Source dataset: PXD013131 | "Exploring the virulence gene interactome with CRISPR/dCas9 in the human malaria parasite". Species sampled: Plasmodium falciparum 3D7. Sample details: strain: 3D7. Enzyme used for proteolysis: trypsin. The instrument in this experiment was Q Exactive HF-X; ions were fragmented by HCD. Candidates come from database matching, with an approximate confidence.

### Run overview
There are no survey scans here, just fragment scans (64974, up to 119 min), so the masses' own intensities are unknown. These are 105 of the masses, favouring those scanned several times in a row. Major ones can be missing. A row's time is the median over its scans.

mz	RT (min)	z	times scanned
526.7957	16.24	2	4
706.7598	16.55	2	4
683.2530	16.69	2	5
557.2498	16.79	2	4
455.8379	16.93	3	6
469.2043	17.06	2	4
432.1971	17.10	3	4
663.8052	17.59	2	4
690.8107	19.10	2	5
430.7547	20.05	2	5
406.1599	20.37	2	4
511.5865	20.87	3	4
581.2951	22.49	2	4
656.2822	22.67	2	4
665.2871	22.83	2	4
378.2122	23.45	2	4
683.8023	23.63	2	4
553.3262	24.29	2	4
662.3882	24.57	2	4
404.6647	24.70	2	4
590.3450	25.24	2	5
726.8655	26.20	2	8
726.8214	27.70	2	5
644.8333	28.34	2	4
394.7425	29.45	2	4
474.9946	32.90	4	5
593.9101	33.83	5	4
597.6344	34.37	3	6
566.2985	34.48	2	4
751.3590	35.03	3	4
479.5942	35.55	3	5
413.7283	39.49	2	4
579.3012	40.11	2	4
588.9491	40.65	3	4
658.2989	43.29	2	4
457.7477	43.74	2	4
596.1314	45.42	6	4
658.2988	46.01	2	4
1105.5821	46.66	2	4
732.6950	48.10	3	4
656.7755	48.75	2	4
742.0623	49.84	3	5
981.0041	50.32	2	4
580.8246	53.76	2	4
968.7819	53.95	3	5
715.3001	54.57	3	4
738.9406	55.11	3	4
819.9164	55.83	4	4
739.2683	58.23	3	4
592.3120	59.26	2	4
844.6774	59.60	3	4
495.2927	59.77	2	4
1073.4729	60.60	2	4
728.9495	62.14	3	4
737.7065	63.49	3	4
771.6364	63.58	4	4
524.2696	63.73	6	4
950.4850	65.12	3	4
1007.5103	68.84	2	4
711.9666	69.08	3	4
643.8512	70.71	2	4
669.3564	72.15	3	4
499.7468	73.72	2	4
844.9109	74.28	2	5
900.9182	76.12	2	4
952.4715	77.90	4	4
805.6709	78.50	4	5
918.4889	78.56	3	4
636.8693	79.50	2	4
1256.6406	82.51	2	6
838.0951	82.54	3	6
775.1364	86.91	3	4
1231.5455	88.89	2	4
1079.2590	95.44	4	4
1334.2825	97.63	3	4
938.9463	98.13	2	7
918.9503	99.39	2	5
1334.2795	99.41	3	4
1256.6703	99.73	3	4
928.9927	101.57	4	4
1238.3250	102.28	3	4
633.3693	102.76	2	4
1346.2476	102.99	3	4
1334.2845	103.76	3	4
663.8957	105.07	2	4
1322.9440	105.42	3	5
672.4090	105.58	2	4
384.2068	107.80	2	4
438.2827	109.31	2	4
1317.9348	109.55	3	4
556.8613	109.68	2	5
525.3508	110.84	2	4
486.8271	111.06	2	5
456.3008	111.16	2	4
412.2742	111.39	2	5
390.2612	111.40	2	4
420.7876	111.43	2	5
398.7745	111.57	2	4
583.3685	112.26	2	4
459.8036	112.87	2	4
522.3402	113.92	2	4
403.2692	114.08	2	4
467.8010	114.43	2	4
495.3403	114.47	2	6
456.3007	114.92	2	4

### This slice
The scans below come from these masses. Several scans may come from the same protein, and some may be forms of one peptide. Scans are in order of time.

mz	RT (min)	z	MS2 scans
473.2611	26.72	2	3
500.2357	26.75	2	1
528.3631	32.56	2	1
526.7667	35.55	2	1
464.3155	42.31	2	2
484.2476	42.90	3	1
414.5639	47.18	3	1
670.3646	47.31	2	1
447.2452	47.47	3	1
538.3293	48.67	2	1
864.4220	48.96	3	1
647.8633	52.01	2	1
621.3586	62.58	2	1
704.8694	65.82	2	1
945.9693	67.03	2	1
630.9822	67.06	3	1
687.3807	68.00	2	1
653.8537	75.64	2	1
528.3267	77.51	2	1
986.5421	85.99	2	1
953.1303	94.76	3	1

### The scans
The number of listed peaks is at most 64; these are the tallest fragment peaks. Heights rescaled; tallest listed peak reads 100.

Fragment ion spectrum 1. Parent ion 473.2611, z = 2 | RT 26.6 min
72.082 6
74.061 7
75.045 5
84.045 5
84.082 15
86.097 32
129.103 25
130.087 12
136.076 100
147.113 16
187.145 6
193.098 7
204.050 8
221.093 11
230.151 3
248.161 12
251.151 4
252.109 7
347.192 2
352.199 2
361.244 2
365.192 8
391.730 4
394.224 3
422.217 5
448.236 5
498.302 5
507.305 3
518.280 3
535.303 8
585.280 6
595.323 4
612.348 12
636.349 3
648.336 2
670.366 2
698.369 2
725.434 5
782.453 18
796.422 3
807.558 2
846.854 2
Fragment matches: imm(Y) = 136.076, imm(L/I) = 86.097, y_1-H2O = 129.103, y_7 = 782.453, y_1 = 147.113, imm(K-NH3) = 84.082, y_5 = 612.348, y_1-NH3 = 130.087, y_2 = 248.161, b_2 = 221.093, internal-INH = 365.192, imm(T) = 74.061, a_2 = 193.098, internal-NH = 252.109, b_5 = 585.280, y_4 = 498.302, internal-GINH = 422.217, y_6 = 725.434, y_7++ = 391.730, y_5-NH3 = 595.323, internal-HI = 251.151, y_2-H2O = 230.151, y_3 = 361.244, b_6 = 698.369, internal-HIT = 352.199, a_6 = 670.366
Assignment: YGINHITK
Confidence in the match: secure, 99%
Also possible: none

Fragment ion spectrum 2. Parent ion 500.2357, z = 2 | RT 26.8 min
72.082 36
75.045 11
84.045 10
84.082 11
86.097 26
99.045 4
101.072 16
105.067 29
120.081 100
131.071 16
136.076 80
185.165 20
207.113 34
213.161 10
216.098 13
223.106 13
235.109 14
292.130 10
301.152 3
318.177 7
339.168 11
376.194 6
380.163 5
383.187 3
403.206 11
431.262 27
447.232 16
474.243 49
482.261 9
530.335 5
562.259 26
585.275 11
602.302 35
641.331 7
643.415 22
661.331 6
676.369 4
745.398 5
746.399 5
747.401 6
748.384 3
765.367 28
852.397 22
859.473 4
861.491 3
Fragment matches: imm(F) = 120.081, imm(Y) = 136.076, y_4 = 474.243, y_5 = 602.302, a_2 = 207.113, y_6 = 765.367, y_7 = 852.397, imm(Q) = 101.072, b_2 = 235.109, y_5-NH3 = 585.275, y_3 = 403.206, imm(Q-NH3) = 84.045, internal-YQ = 292.130, b_3-H2O = 380.163, y_6++ = 383.187
Assignment: FSYQANNR
Confidence in the match: secure, 99%
Also possible: none

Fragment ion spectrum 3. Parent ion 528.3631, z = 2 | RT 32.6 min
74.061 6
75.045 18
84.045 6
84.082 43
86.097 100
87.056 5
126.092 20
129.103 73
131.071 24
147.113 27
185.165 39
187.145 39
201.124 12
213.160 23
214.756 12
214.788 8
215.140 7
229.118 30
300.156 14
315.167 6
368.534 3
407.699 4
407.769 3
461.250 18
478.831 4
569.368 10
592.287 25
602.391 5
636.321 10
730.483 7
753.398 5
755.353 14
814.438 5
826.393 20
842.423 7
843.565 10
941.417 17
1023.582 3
Fragment matches: imm(L/I) = 86.097, y_1-H2O = 129.103, imm(K-NH3) = 84.082, a_2 = 185.165, y_1 = 147.113, b_2 = 213.160, y_7 = 843.565, b_5 = 569.368, y_6 = 730.483, y_5 = 602.391, y_8++ = 478.831
Assignment: VLLKDLVKK
Confidence in the match: secure, 99%
Also possible: none

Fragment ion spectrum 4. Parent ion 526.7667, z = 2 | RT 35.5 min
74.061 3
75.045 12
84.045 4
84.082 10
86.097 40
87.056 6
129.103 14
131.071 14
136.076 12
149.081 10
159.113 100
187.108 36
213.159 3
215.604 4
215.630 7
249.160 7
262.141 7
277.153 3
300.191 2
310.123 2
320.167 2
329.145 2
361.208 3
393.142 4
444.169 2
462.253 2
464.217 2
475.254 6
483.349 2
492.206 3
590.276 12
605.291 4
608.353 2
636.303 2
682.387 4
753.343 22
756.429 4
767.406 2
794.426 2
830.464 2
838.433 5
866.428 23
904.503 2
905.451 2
Fragment matches: a_2 = 159.113, imm(L/I) = 86.097, b_2 = 187.108, y_7 = 866.428, y_6 = 753.343, y_1-H2O = 129.103, y_5 = 590.276, imm(Y) = 136.076, imm(K-NH3) = 84.082, y_2 = 262.141, internal-LY-CO = 249.160, imm(N) = 87.056, y_4 = 475.254, internal-YDN = 393.142, internal-VL = 213.159, y_3 = 361.208, internal-LY = 277.153, b_3 = 300.191, internal-DNV = 329.145
Assignment: SVLYDNVDK
Confidence in the match: secure, 99%
Also possible: none

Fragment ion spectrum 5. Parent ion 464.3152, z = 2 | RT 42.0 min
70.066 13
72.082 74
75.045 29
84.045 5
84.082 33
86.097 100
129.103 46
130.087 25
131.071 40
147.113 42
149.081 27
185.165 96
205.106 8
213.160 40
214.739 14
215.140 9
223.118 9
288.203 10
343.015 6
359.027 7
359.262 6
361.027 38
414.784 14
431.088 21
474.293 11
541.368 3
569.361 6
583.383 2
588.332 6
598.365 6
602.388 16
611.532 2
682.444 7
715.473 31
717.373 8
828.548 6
Compared with scan 3, the neutral mass is about 128.10 Da lighter. The peaks in common include scan 3's b_2, b_5 and y_1. Moved by the same mass, divided by the ion's charge: that scan's y_5 to 474.293 (y_4 here), y_6 to 602.388 (y_5 here), y_7 to 715.473 (y_6 here), y_8++ to 414.784 (y_7++ here).
Fragment matches: imm(L/I) = 86.097, a_2 = 185.165, imm(V) = 72.082, y_1-H2O = 129.103, y_1 = 147.113, b_2 = 213.160, imm(K-NH3) = 84.082, y_6 = 715.473, y_1-NH3 = 130.087, y_5 = 602.388, y_7++ = 414.784, y_4 = 474.293, b_6 = 682.444, b_5 = 569.361, y_7 = 828.548, y_3 = 359.262, a_5 = 541.368
Assignment: VLLKDLVK
Confidence in the match: secure, 99%
Also possible: none

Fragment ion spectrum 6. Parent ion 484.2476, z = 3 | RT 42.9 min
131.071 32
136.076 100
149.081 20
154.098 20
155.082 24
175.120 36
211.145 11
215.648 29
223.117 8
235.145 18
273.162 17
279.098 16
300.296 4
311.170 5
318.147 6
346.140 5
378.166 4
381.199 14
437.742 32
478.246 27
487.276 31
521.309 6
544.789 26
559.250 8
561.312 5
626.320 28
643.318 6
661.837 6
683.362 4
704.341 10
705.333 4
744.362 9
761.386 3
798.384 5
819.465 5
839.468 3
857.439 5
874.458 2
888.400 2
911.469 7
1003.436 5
Fragment matches: imm(Y) = 136.076, y_1 = 175.120, y_7++ = 437.742, y_8++ = 487.276, y_3++ = 215.648, y_10++ = 626.320, prec-H2O+++ = 478.246, y_9++ = 544.789, y_4++ = 273.162, internal-YD = 279.098, y_6++ = 381.199, y_6-NH3 = 744.362, b_5-H2O = 559.250, y_11++ = 661.837, y_5-NH3 = 643.318, b_3-NH3 = 346.140, b_9-H2O = 1003.436, internal-YDV = 378.166, y_6 = 761.386
Assignment: QAYDVLTDDVRR
Confidence in the match: secure, 99%
Also possible: none

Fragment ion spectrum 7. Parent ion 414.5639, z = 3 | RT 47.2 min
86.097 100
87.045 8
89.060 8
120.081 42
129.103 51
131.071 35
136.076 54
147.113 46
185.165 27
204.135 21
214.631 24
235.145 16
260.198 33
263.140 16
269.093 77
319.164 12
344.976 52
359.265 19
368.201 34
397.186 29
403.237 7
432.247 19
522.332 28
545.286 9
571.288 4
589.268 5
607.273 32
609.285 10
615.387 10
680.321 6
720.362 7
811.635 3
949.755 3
Fragment matches: imm(L/I) = 86.097, imm(Y) = 136.076, y_1-H2O = 129.103, y_1 = 147.113, imm(F) = 120.081, y_2 = 260.198, b_5 = 607.273, y_4 = 522.332, y_3 = 359.265, internal-YV-CO = 235.145, internal-YV = 263.140, b_6 = 720.362, b_5-H2O = 589.268
Assignment: KFESDIYVLK
Confidence in the match: secure, 99%
Also possible: none

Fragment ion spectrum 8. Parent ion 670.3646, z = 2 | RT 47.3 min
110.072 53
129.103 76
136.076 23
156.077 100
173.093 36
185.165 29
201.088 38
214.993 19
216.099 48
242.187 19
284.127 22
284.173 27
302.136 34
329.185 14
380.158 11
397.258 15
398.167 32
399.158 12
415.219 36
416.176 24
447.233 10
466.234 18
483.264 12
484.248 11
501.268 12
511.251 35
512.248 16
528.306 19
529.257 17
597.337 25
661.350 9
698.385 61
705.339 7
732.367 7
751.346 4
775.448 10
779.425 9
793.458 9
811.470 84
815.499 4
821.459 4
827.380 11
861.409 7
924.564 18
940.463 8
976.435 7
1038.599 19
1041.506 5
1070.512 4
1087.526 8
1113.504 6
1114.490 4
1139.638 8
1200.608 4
Fragment matches: y_1 = 156.077, y_7 = 811.470, y_6 = 698.385, imm(H) = 110.072, internal-TN = 216.099, b_2 = 201.088, a_2 = 173.093, internal-LTAE = 415.219, b_5-H2O = 511.251, b_3 = 302.136, b_4-H2O = 398.167, y_2 = 284.173, y_5 = 597.337, b_4 = 416.176, b_3-H2O = 284.127, internal-LK = 242.187, y_9 = 1038.599, y_3 = 397.258, internal-TNI = 329.185, y_7-H2O = 793.458, y_10 = 1139.638
Assignment: EATNILTAELKH
Confidence in the match: secure, 99%
Also possible: none

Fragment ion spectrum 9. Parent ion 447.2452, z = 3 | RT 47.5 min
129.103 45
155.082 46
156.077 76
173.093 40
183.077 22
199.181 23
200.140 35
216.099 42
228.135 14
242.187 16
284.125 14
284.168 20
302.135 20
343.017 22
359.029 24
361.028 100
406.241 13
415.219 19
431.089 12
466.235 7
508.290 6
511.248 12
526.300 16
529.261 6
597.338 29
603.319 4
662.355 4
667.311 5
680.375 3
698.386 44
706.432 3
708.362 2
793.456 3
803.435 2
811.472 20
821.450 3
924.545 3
Same neutral mass as scan 8, in a different charge state and at about the same time. Recurring here: that scan's b_3, y_1, y_2, y_5, y_6 and y_7.
Fragment matches: y_1 = 156.077, y_6 = 698.386, internal-TN = 216.099, a_2 = 173.093, internal-NI-CO = 200.140, y_5 = 597.338, b_2-H2O = 183.077, y_2 = 284.168, y_7 = 811.472, b_3 = 302.135, internal-LTAE = 415.219, internal-LK = 242.187, y_4 = 526.300, b_3-H2O = 284.125, internal-NI = 228.135, y_7++ = 406.241, b_5-H2O = 511.248, y_4-H2O = 508.290, b_5 = 529.261, y_8 = 924.545, y_7-H2O = 793.456, y_6-H2O = 680.375
Assignment: EATNILTAELKH
Confidence in the match: secure, 99%
Also possible: none

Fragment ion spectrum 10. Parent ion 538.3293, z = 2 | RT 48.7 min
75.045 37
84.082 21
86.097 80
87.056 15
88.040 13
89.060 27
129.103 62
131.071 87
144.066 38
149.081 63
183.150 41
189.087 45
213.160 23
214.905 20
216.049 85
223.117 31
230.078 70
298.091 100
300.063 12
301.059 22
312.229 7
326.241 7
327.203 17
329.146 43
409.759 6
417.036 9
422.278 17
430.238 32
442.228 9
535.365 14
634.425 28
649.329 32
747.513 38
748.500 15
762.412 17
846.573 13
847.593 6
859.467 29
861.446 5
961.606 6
Fragment matches: imm(L/I) = 86.097, b_2 = 230.078, y_1-H2O = 129.103, b_3 = 329.146, y_6 = 747.513, y_5 = 634.425, imm(K-NH3) = 84.082, y_3 = 422.278, a_1 = 87.056, y_4 = 535.365, imm(D) = 88.040, y_7 = 846.573, b_4 = 442.228, internal-VLV = 312.229, y_8 = 961.606
Assignment: NDVLVIFKK
Confidence in the match: secure, 99%
Also possible: none

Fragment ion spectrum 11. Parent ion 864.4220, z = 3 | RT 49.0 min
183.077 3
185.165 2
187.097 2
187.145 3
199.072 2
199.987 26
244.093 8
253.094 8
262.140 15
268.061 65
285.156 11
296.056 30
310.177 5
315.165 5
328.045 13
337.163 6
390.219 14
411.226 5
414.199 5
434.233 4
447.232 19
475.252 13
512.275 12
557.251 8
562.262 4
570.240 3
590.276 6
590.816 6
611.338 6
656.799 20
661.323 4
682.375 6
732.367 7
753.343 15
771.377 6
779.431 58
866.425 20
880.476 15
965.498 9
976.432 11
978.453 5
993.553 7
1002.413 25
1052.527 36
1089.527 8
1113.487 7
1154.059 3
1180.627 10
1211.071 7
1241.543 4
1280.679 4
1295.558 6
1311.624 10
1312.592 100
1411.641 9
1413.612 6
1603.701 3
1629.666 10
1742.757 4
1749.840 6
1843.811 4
Compared with scan 4, this peptide measures about 1538.73 Da heavier. The peaks in common include that scan's y_2, y_4, y_5, y_6 and y_7.
Fragment matches: y_9 = 1052.527, y_7 = 866.425, b_12++ = 656.799, y_6 = 753.343, y_2 = 262.140, y_4 = 475.252, b_3 = 285.156, y_10 = 1180.627, y_8 = 965.498, b_13 = 1411.641, y_19++ = 1089.527, y_21++ = 1211.071, b_12-NH3 = 1295.558, y_5 = 590.276, y_10++ = 590.816, y_15 = 1749.840, internal-GEK = 315.165, b_4 = 414.199, y_20++ = 1154.059, internal-PDEEV = 570.240
Assignment: AVNENGEKPDEEVKSVLYDNVDK
Confidence in the match: secure, 99%
Also possible: none

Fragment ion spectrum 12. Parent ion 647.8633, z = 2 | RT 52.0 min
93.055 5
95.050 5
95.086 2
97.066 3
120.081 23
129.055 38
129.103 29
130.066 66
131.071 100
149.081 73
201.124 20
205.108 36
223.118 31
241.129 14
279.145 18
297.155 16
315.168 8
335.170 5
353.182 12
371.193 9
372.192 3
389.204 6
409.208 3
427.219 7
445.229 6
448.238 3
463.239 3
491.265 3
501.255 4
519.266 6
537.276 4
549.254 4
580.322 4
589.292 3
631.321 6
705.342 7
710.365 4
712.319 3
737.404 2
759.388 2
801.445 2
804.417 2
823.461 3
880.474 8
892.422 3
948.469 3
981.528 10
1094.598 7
Fragment matches: y_1-H2O = 129.103, imm(F) = 120.081, b_2 = 201.124, y_8 = 981.528, y_7 = 880.474, y_9 = 1094.598, y_5 = 710.365, y_8++ = 491.265, y_6 = 823.461
Assignment: TVITGIEMFRK
Confidence in the match: probable, 90%
Also possible: none

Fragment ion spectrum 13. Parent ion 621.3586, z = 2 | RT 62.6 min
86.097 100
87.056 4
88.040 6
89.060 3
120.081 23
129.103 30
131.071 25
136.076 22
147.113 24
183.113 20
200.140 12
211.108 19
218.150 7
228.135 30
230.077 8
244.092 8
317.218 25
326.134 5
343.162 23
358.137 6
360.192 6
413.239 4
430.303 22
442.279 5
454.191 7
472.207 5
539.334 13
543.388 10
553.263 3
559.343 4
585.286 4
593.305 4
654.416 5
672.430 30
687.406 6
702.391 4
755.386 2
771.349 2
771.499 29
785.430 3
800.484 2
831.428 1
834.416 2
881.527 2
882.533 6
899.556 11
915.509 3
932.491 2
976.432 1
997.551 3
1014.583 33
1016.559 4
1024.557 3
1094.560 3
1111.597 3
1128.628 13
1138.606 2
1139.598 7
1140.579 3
Fragment matches: imm(L/I) = 86.097, y_9 = 1014.583, b_2 = 228.135, y_6 = 672.430, y_1-H2O = 129.103, y_7 = 771.499, y_3 = 317.218, y_1 = 147.113, b_3 = 343.162, y_4 = 430.303, b_2-NH3 = 211.108, y_10 = 1128.628, a_2 = 200.140, y_8 = 899.556, y_5 = 543.388, internal-DQ = 244.092, internal-ND = 230.077, b_4-NH3 = 454.191, y_8-NH3 = 882.533, imm(D) = 88.040, internal-NDQ = 358.137, b_3-NH3 = 326.134, internal-DQVE = 472.207, y_6-H2O = 654.416, imm(N) = 87.056, internal-EILG = 413.239, y_10-NH3 = 1111.597, y_9-NH3 = 997.551, b_5-NH3 = 553.263
Assignment: LNDQVEILGIK
Confidence in the match: secure, 99%
Also possible: none
Likely also present: KPMVVETFTEYPPLGR (3+), giving y_4 = 442.279, y_5 = 539.334, y_6 = 702.391, b_8 = 932.491

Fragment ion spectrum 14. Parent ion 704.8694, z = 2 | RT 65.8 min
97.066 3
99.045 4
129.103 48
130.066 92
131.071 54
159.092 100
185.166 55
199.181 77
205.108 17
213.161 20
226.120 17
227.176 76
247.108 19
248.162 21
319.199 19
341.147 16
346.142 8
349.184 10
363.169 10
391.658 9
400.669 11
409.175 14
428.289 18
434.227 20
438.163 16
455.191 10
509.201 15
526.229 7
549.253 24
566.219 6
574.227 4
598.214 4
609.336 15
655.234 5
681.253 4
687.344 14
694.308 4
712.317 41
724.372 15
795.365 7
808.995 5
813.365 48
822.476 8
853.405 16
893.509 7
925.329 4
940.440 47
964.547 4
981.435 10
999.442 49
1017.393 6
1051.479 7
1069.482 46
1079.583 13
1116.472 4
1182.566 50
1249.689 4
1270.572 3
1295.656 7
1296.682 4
Fragment matches: a_2 = 199.181, b_2 = 227.176, y_10 = 1182.566, y_8 = 940.440, y_9 = 1069.482, y_7 = 853.405, y_5 = 609.336, y_3 = 349.184, y_11 = 1295.656, y_9-H2O = 1051.479
Assignment: ILIESEDFISSR
Confidence in the match: secure, 99%
Also possible: none

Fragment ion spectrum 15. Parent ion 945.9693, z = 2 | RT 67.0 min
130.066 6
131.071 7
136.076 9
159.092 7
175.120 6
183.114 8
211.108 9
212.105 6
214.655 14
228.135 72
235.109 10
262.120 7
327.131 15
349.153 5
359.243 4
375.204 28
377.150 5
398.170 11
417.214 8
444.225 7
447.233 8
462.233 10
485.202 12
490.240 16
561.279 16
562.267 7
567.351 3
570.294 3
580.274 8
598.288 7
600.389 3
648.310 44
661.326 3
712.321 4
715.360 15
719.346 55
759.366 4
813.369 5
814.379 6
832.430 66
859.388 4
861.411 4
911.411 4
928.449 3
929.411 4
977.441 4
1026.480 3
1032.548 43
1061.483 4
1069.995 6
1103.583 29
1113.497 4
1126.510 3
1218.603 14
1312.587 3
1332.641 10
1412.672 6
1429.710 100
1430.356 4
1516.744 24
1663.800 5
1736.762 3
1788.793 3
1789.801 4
Fragment matches: y_14 = 1429.710, b_2 = 228.135, y_8 = 832.430, y_7 = 719.346, y_6 = 648.310, y_10 = 1032.548, y_11 = 1103.583, b_3 = 375.204, y_15 = 1516.744, y_5 = 561.279, y_4 = 490.240, internal-PND = 327.131, y_14++ = 715.360, y_12 = 1218.603, internal-PNDAS = 485.202, internal-PNDA = 398.170, internal-FS = 235.109, b_4 = 462.233, b_2-NH3 = 211.108, b_4-H2O = 444.225, internal-NF = 262.120, internal-PNDASI = 598.288, y_1 = 175.120, internal-PN = 212.105, y_14-NH3 = 1412.672, internal-NFS = 349.153, y_16 = 1663.800, b_9-NH3 = 929.411
Assignment: LNFSPNDASILASASNNR
Confidence in the match: secure, 99%
Also possible: none

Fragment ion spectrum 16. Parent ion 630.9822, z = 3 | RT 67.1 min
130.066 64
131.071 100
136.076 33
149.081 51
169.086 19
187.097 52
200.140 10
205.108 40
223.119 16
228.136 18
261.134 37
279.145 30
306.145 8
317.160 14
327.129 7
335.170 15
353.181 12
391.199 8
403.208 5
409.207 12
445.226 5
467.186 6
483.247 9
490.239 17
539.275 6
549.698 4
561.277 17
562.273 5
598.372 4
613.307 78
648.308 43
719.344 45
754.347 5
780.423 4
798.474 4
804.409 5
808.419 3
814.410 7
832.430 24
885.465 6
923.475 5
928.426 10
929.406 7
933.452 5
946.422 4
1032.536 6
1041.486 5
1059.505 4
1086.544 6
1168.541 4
The same neutral mass as scan 15, in a different charge state and at about the same time. The peaks in common include scan 15's b_2, y_4, y_5, y_6, y_7, y_8 and y_10.
Fragment matches: y_7 = 719.344, y_6 = 648.308, y_8 = 832.430, b_2 = 228.136, y_4 = 490.239, y_5 = 561.277, a_2 = 200.140, b_9-H2O = 928.426, y_8-H2O = 814.410, internal-PND = 327.129, b_9-NH3 = 929.406, y_11-NH3 = 1086.544, y_10 = 1032.536, y_3 = 403.208, b_10-H2O = 1041.486, b_10 = 1059.505, b_9 = 946.422
Assignment: LNFSPNDASILASASNNR
Confidence in the match: secure, 99%
Also possible: none

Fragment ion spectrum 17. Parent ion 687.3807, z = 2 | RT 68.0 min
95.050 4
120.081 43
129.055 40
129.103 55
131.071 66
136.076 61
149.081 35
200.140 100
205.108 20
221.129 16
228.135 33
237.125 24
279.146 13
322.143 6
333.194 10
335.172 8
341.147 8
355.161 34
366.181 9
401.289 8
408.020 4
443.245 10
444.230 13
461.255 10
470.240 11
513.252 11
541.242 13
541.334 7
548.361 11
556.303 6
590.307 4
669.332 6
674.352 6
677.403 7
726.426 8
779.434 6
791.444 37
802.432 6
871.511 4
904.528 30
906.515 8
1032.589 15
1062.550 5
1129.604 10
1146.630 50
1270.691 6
Fragment matches: a_2 = 200.140, y_9 = 1146.630, imm(F) = 120.081, y_6 = 791.444, b_2 = 228.135, y_7 = 904.528, y_8 = 1032.589, b_4 = 470.240, y_4 = 548.361, y_9-NH3 = 1129.604, y_3 = 401.289, y_5 = 677.403
Assignment: NINQINEFILR
Confidence in the match: secure, 99%
Also possible: none

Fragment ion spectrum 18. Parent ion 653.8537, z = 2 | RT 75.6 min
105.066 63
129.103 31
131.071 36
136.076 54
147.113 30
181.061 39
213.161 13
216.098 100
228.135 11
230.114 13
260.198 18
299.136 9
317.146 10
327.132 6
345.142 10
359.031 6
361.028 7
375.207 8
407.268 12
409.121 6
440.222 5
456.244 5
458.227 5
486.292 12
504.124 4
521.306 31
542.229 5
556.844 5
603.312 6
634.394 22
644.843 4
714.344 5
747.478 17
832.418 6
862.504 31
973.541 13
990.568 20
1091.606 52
Fragment matches: b_2 = 216.098, y_9 = 1091.606, y_1-H2O = 129.103, y_7 = 862.504, y_4 = 521.306, y_1 = 147.113, y_5 = 634.394, y_8 = 990.568, y_2 = 260.198, y_6 = 747.478, internal-QT = 230.114, y_8-NH3 = 973.541, y_3 = 407.268, internal-LN = 228.135, internal-TQD = 345.142, b_3 = 317.146, b_3-H2O = 299.136, internal-TQD-H2O = 327.132, internal-DLLN = 456.244, internal-TQDL = 458.227
Assignment: SQTQDLLNFLK
Confidence in the match: secure, 99%
Also possible: none

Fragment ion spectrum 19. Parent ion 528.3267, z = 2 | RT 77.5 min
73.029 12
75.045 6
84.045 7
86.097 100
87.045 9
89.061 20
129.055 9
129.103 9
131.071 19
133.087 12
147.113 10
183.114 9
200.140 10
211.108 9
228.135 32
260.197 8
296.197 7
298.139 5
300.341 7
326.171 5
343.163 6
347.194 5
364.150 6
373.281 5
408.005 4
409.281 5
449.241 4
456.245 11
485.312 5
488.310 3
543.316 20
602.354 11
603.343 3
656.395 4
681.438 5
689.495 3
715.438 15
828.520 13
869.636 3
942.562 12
Fragment matches: imm(L/I) = 86.097, b_2 = 228.135, y_6 = 715.438, y_7 = 828.520, y_8 = 942.562, y_5 = 602.354, internal-LLND = 456.245, a_2 = 200.140, y_1 = 147.113, b_2-NH3 = 211.108, y_1-H2O = 129.103, y_2 = 260.197, internal-LND = 343.163, y_3 = 373.281, y_4 = 488.310
Assignment: INLLNDLLK
Confidence in the match: probable, 85%
Also possible: LNLINDLLK - outside chance, 15%
The I/L forms fit the peaks equally well.

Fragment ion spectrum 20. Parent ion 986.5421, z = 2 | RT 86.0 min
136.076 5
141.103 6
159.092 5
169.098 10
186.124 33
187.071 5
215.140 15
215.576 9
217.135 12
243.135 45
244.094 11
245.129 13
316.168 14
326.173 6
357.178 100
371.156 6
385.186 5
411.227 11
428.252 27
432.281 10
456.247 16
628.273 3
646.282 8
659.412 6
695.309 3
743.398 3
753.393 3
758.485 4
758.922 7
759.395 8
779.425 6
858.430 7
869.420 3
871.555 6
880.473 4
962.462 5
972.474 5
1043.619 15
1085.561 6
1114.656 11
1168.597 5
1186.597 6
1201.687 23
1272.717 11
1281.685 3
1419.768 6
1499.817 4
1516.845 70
Fragment matches: b_3 = 357.178, y_15 = 1516.845, b_2 = 243.135, a_4 = 428.252, y_12 = 1201.687, b_4 = 456.247, y_10 = 1043.619, a_2 = 215.140, internal-PFA = 316.168, internal-PF = 245.129, internal-PF-CO = 217.135, y_13 = 1272.717, y_11 = 1114.656, internal-EN = 244.094, y_4 = 432.281, b_8 = 858.430, y_15++ = 758.922, y_8 = 871.555, y_14 = 1419.768, y_6 = 659.412, y_7 = 758.485, y_15-NH3 = 1499.817, b_7-H2O = 753.393
Assignment: IENVPFASAGDIVNITIAK
Confidence in the match: secure, 99%
Also possible: none

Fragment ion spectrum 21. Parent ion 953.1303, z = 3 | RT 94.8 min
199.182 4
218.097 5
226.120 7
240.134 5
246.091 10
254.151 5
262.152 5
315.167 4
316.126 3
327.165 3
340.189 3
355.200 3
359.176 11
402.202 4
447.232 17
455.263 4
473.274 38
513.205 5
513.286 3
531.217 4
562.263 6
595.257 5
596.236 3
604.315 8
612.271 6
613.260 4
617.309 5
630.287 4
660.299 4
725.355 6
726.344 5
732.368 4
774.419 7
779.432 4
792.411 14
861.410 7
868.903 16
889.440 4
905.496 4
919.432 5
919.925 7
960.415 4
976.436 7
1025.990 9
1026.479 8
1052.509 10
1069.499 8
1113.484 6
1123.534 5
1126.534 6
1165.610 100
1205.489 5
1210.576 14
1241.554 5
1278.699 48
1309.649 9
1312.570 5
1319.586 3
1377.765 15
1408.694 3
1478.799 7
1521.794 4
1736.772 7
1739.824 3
Fragment matches: y_4 = 473.274, y_11 = 1210.576, b_3 = 359.176, b_2 = 246.091, y_9 = 1052.509, y_12 = 1309.649, y_5 = 604.315, y_7 = 774.419, y_10 = 1123.534, a_2 = 218.097, b_12-H2O = 1205.489, y_8 = 889.440, y_4-H2O = 455.263, y_14 = 1521.794, y_13 = 1408.694, internal-PQT = 327.165, b_13-NH3 = 1319.586
Assignment: NMITGTSQMDGSILVVSAYDGLMPQTK
Confidence in the match: probable, 90%
Also possible: none

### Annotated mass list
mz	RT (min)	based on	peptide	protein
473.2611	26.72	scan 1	YGINHITK	60S ribosomal protein L7a (Q8ILL2)
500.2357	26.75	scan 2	FSYQANNR	FoP domain-containing protein, putative (C0H4F1)
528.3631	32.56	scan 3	VLLKDLVKK	RPS3A
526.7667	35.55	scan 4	SVLYDNVDK	ALBA4
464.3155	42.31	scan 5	VLLKDLVK	RPS3A
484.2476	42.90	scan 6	QAYDVLTDDVRR	DnaJ protein, putative (Q8I2W2)
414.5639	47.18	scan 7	KFESDIYVLK	Elongation factor Tu (Q8IE20)
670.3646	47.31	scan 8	EATNILTAELKH	RPS3A
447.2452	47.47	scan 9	EATNILTAELKH	RPS3A
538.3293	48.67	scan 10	NDVLVIFKK	GTP-binding translation elongation factor tu family protein, putative (Q8IBU4)
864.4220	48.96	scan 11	AVNENGEKPDEEVKSVLYDNVDK	ALBA4
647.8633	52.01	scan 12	TVITGIEMFRK	Elongation factor Tu (Q8IE20)
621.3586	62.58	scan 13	LNDQVEILGIK	Elongation factor Tu (Q8IE20)
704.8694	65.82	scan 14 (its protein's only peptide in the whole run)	ILIESEDFISSR	SNARE associated Golgi protein, putative (Q8ID52) (rests on one peptide)
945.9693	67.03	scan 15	LNFSPNDASILASASNNR	Chromatin assembly factor 1 protein WD40 domain, putative (Q8I238)
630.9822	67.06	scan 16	LNFSPNDASILASASNNR	Chromatin assembly factor 1 protein WD40 domain, putative (Q8I238)
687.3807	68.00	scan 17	NINQINEFILR	PFD0685c
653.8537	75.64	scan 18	SQTQDLLNFLK	60S ribosomal protein L7a (Q8ILL2)
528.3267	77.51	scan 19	INLLNDLLK	Uncharacterized protein (O96204)
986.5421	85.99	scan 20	IENVPFASAGDIVNITIAK	GTP-binding translation elongation factor tu family protein, putative (Q8IBU4)
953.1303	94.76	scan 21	NMITGTSQMDGSILVVSAYDGLMPQTK	Elongation factor Tu (Q8IE20)

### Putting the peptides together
- Scans 1 and 18: 2 peptides of 60S ribosomal protein L7a (PF3D7_1424400, Q8ILL2). These scans cover residues 104-114 and 151-158 of its 283 residues.
- Scans 3, 5, 8 and 9: 3 peptides of Small ribosomal subunit protein eS1 (RPS3A, O97313). These scans cover residues 179-187 and 251-262 of its 262 residues.
- Scans 4 and 11: 2 peptides of DNA/RNA-binding protein ALBA4 (ALBA4, A0A5K1K8Y8). These scans cover residues 185-207 of its 372 residues.
- Scans 7, 12, 13 and 21: 4 peptides of Elongation factor Tu (PF3D7_1330600, Q8IE20). These scans cover residues 200-226, 350-360, 366-376 and 416-425 of its 505 residues.
- Scans 10 and 20: 2 peptides of GTP-binding translation elongation factor tu family protein, putative (PF3D7_0715600, Q8IBU4). These scans cover residues 279-287 and 408-426 of its 754 residues.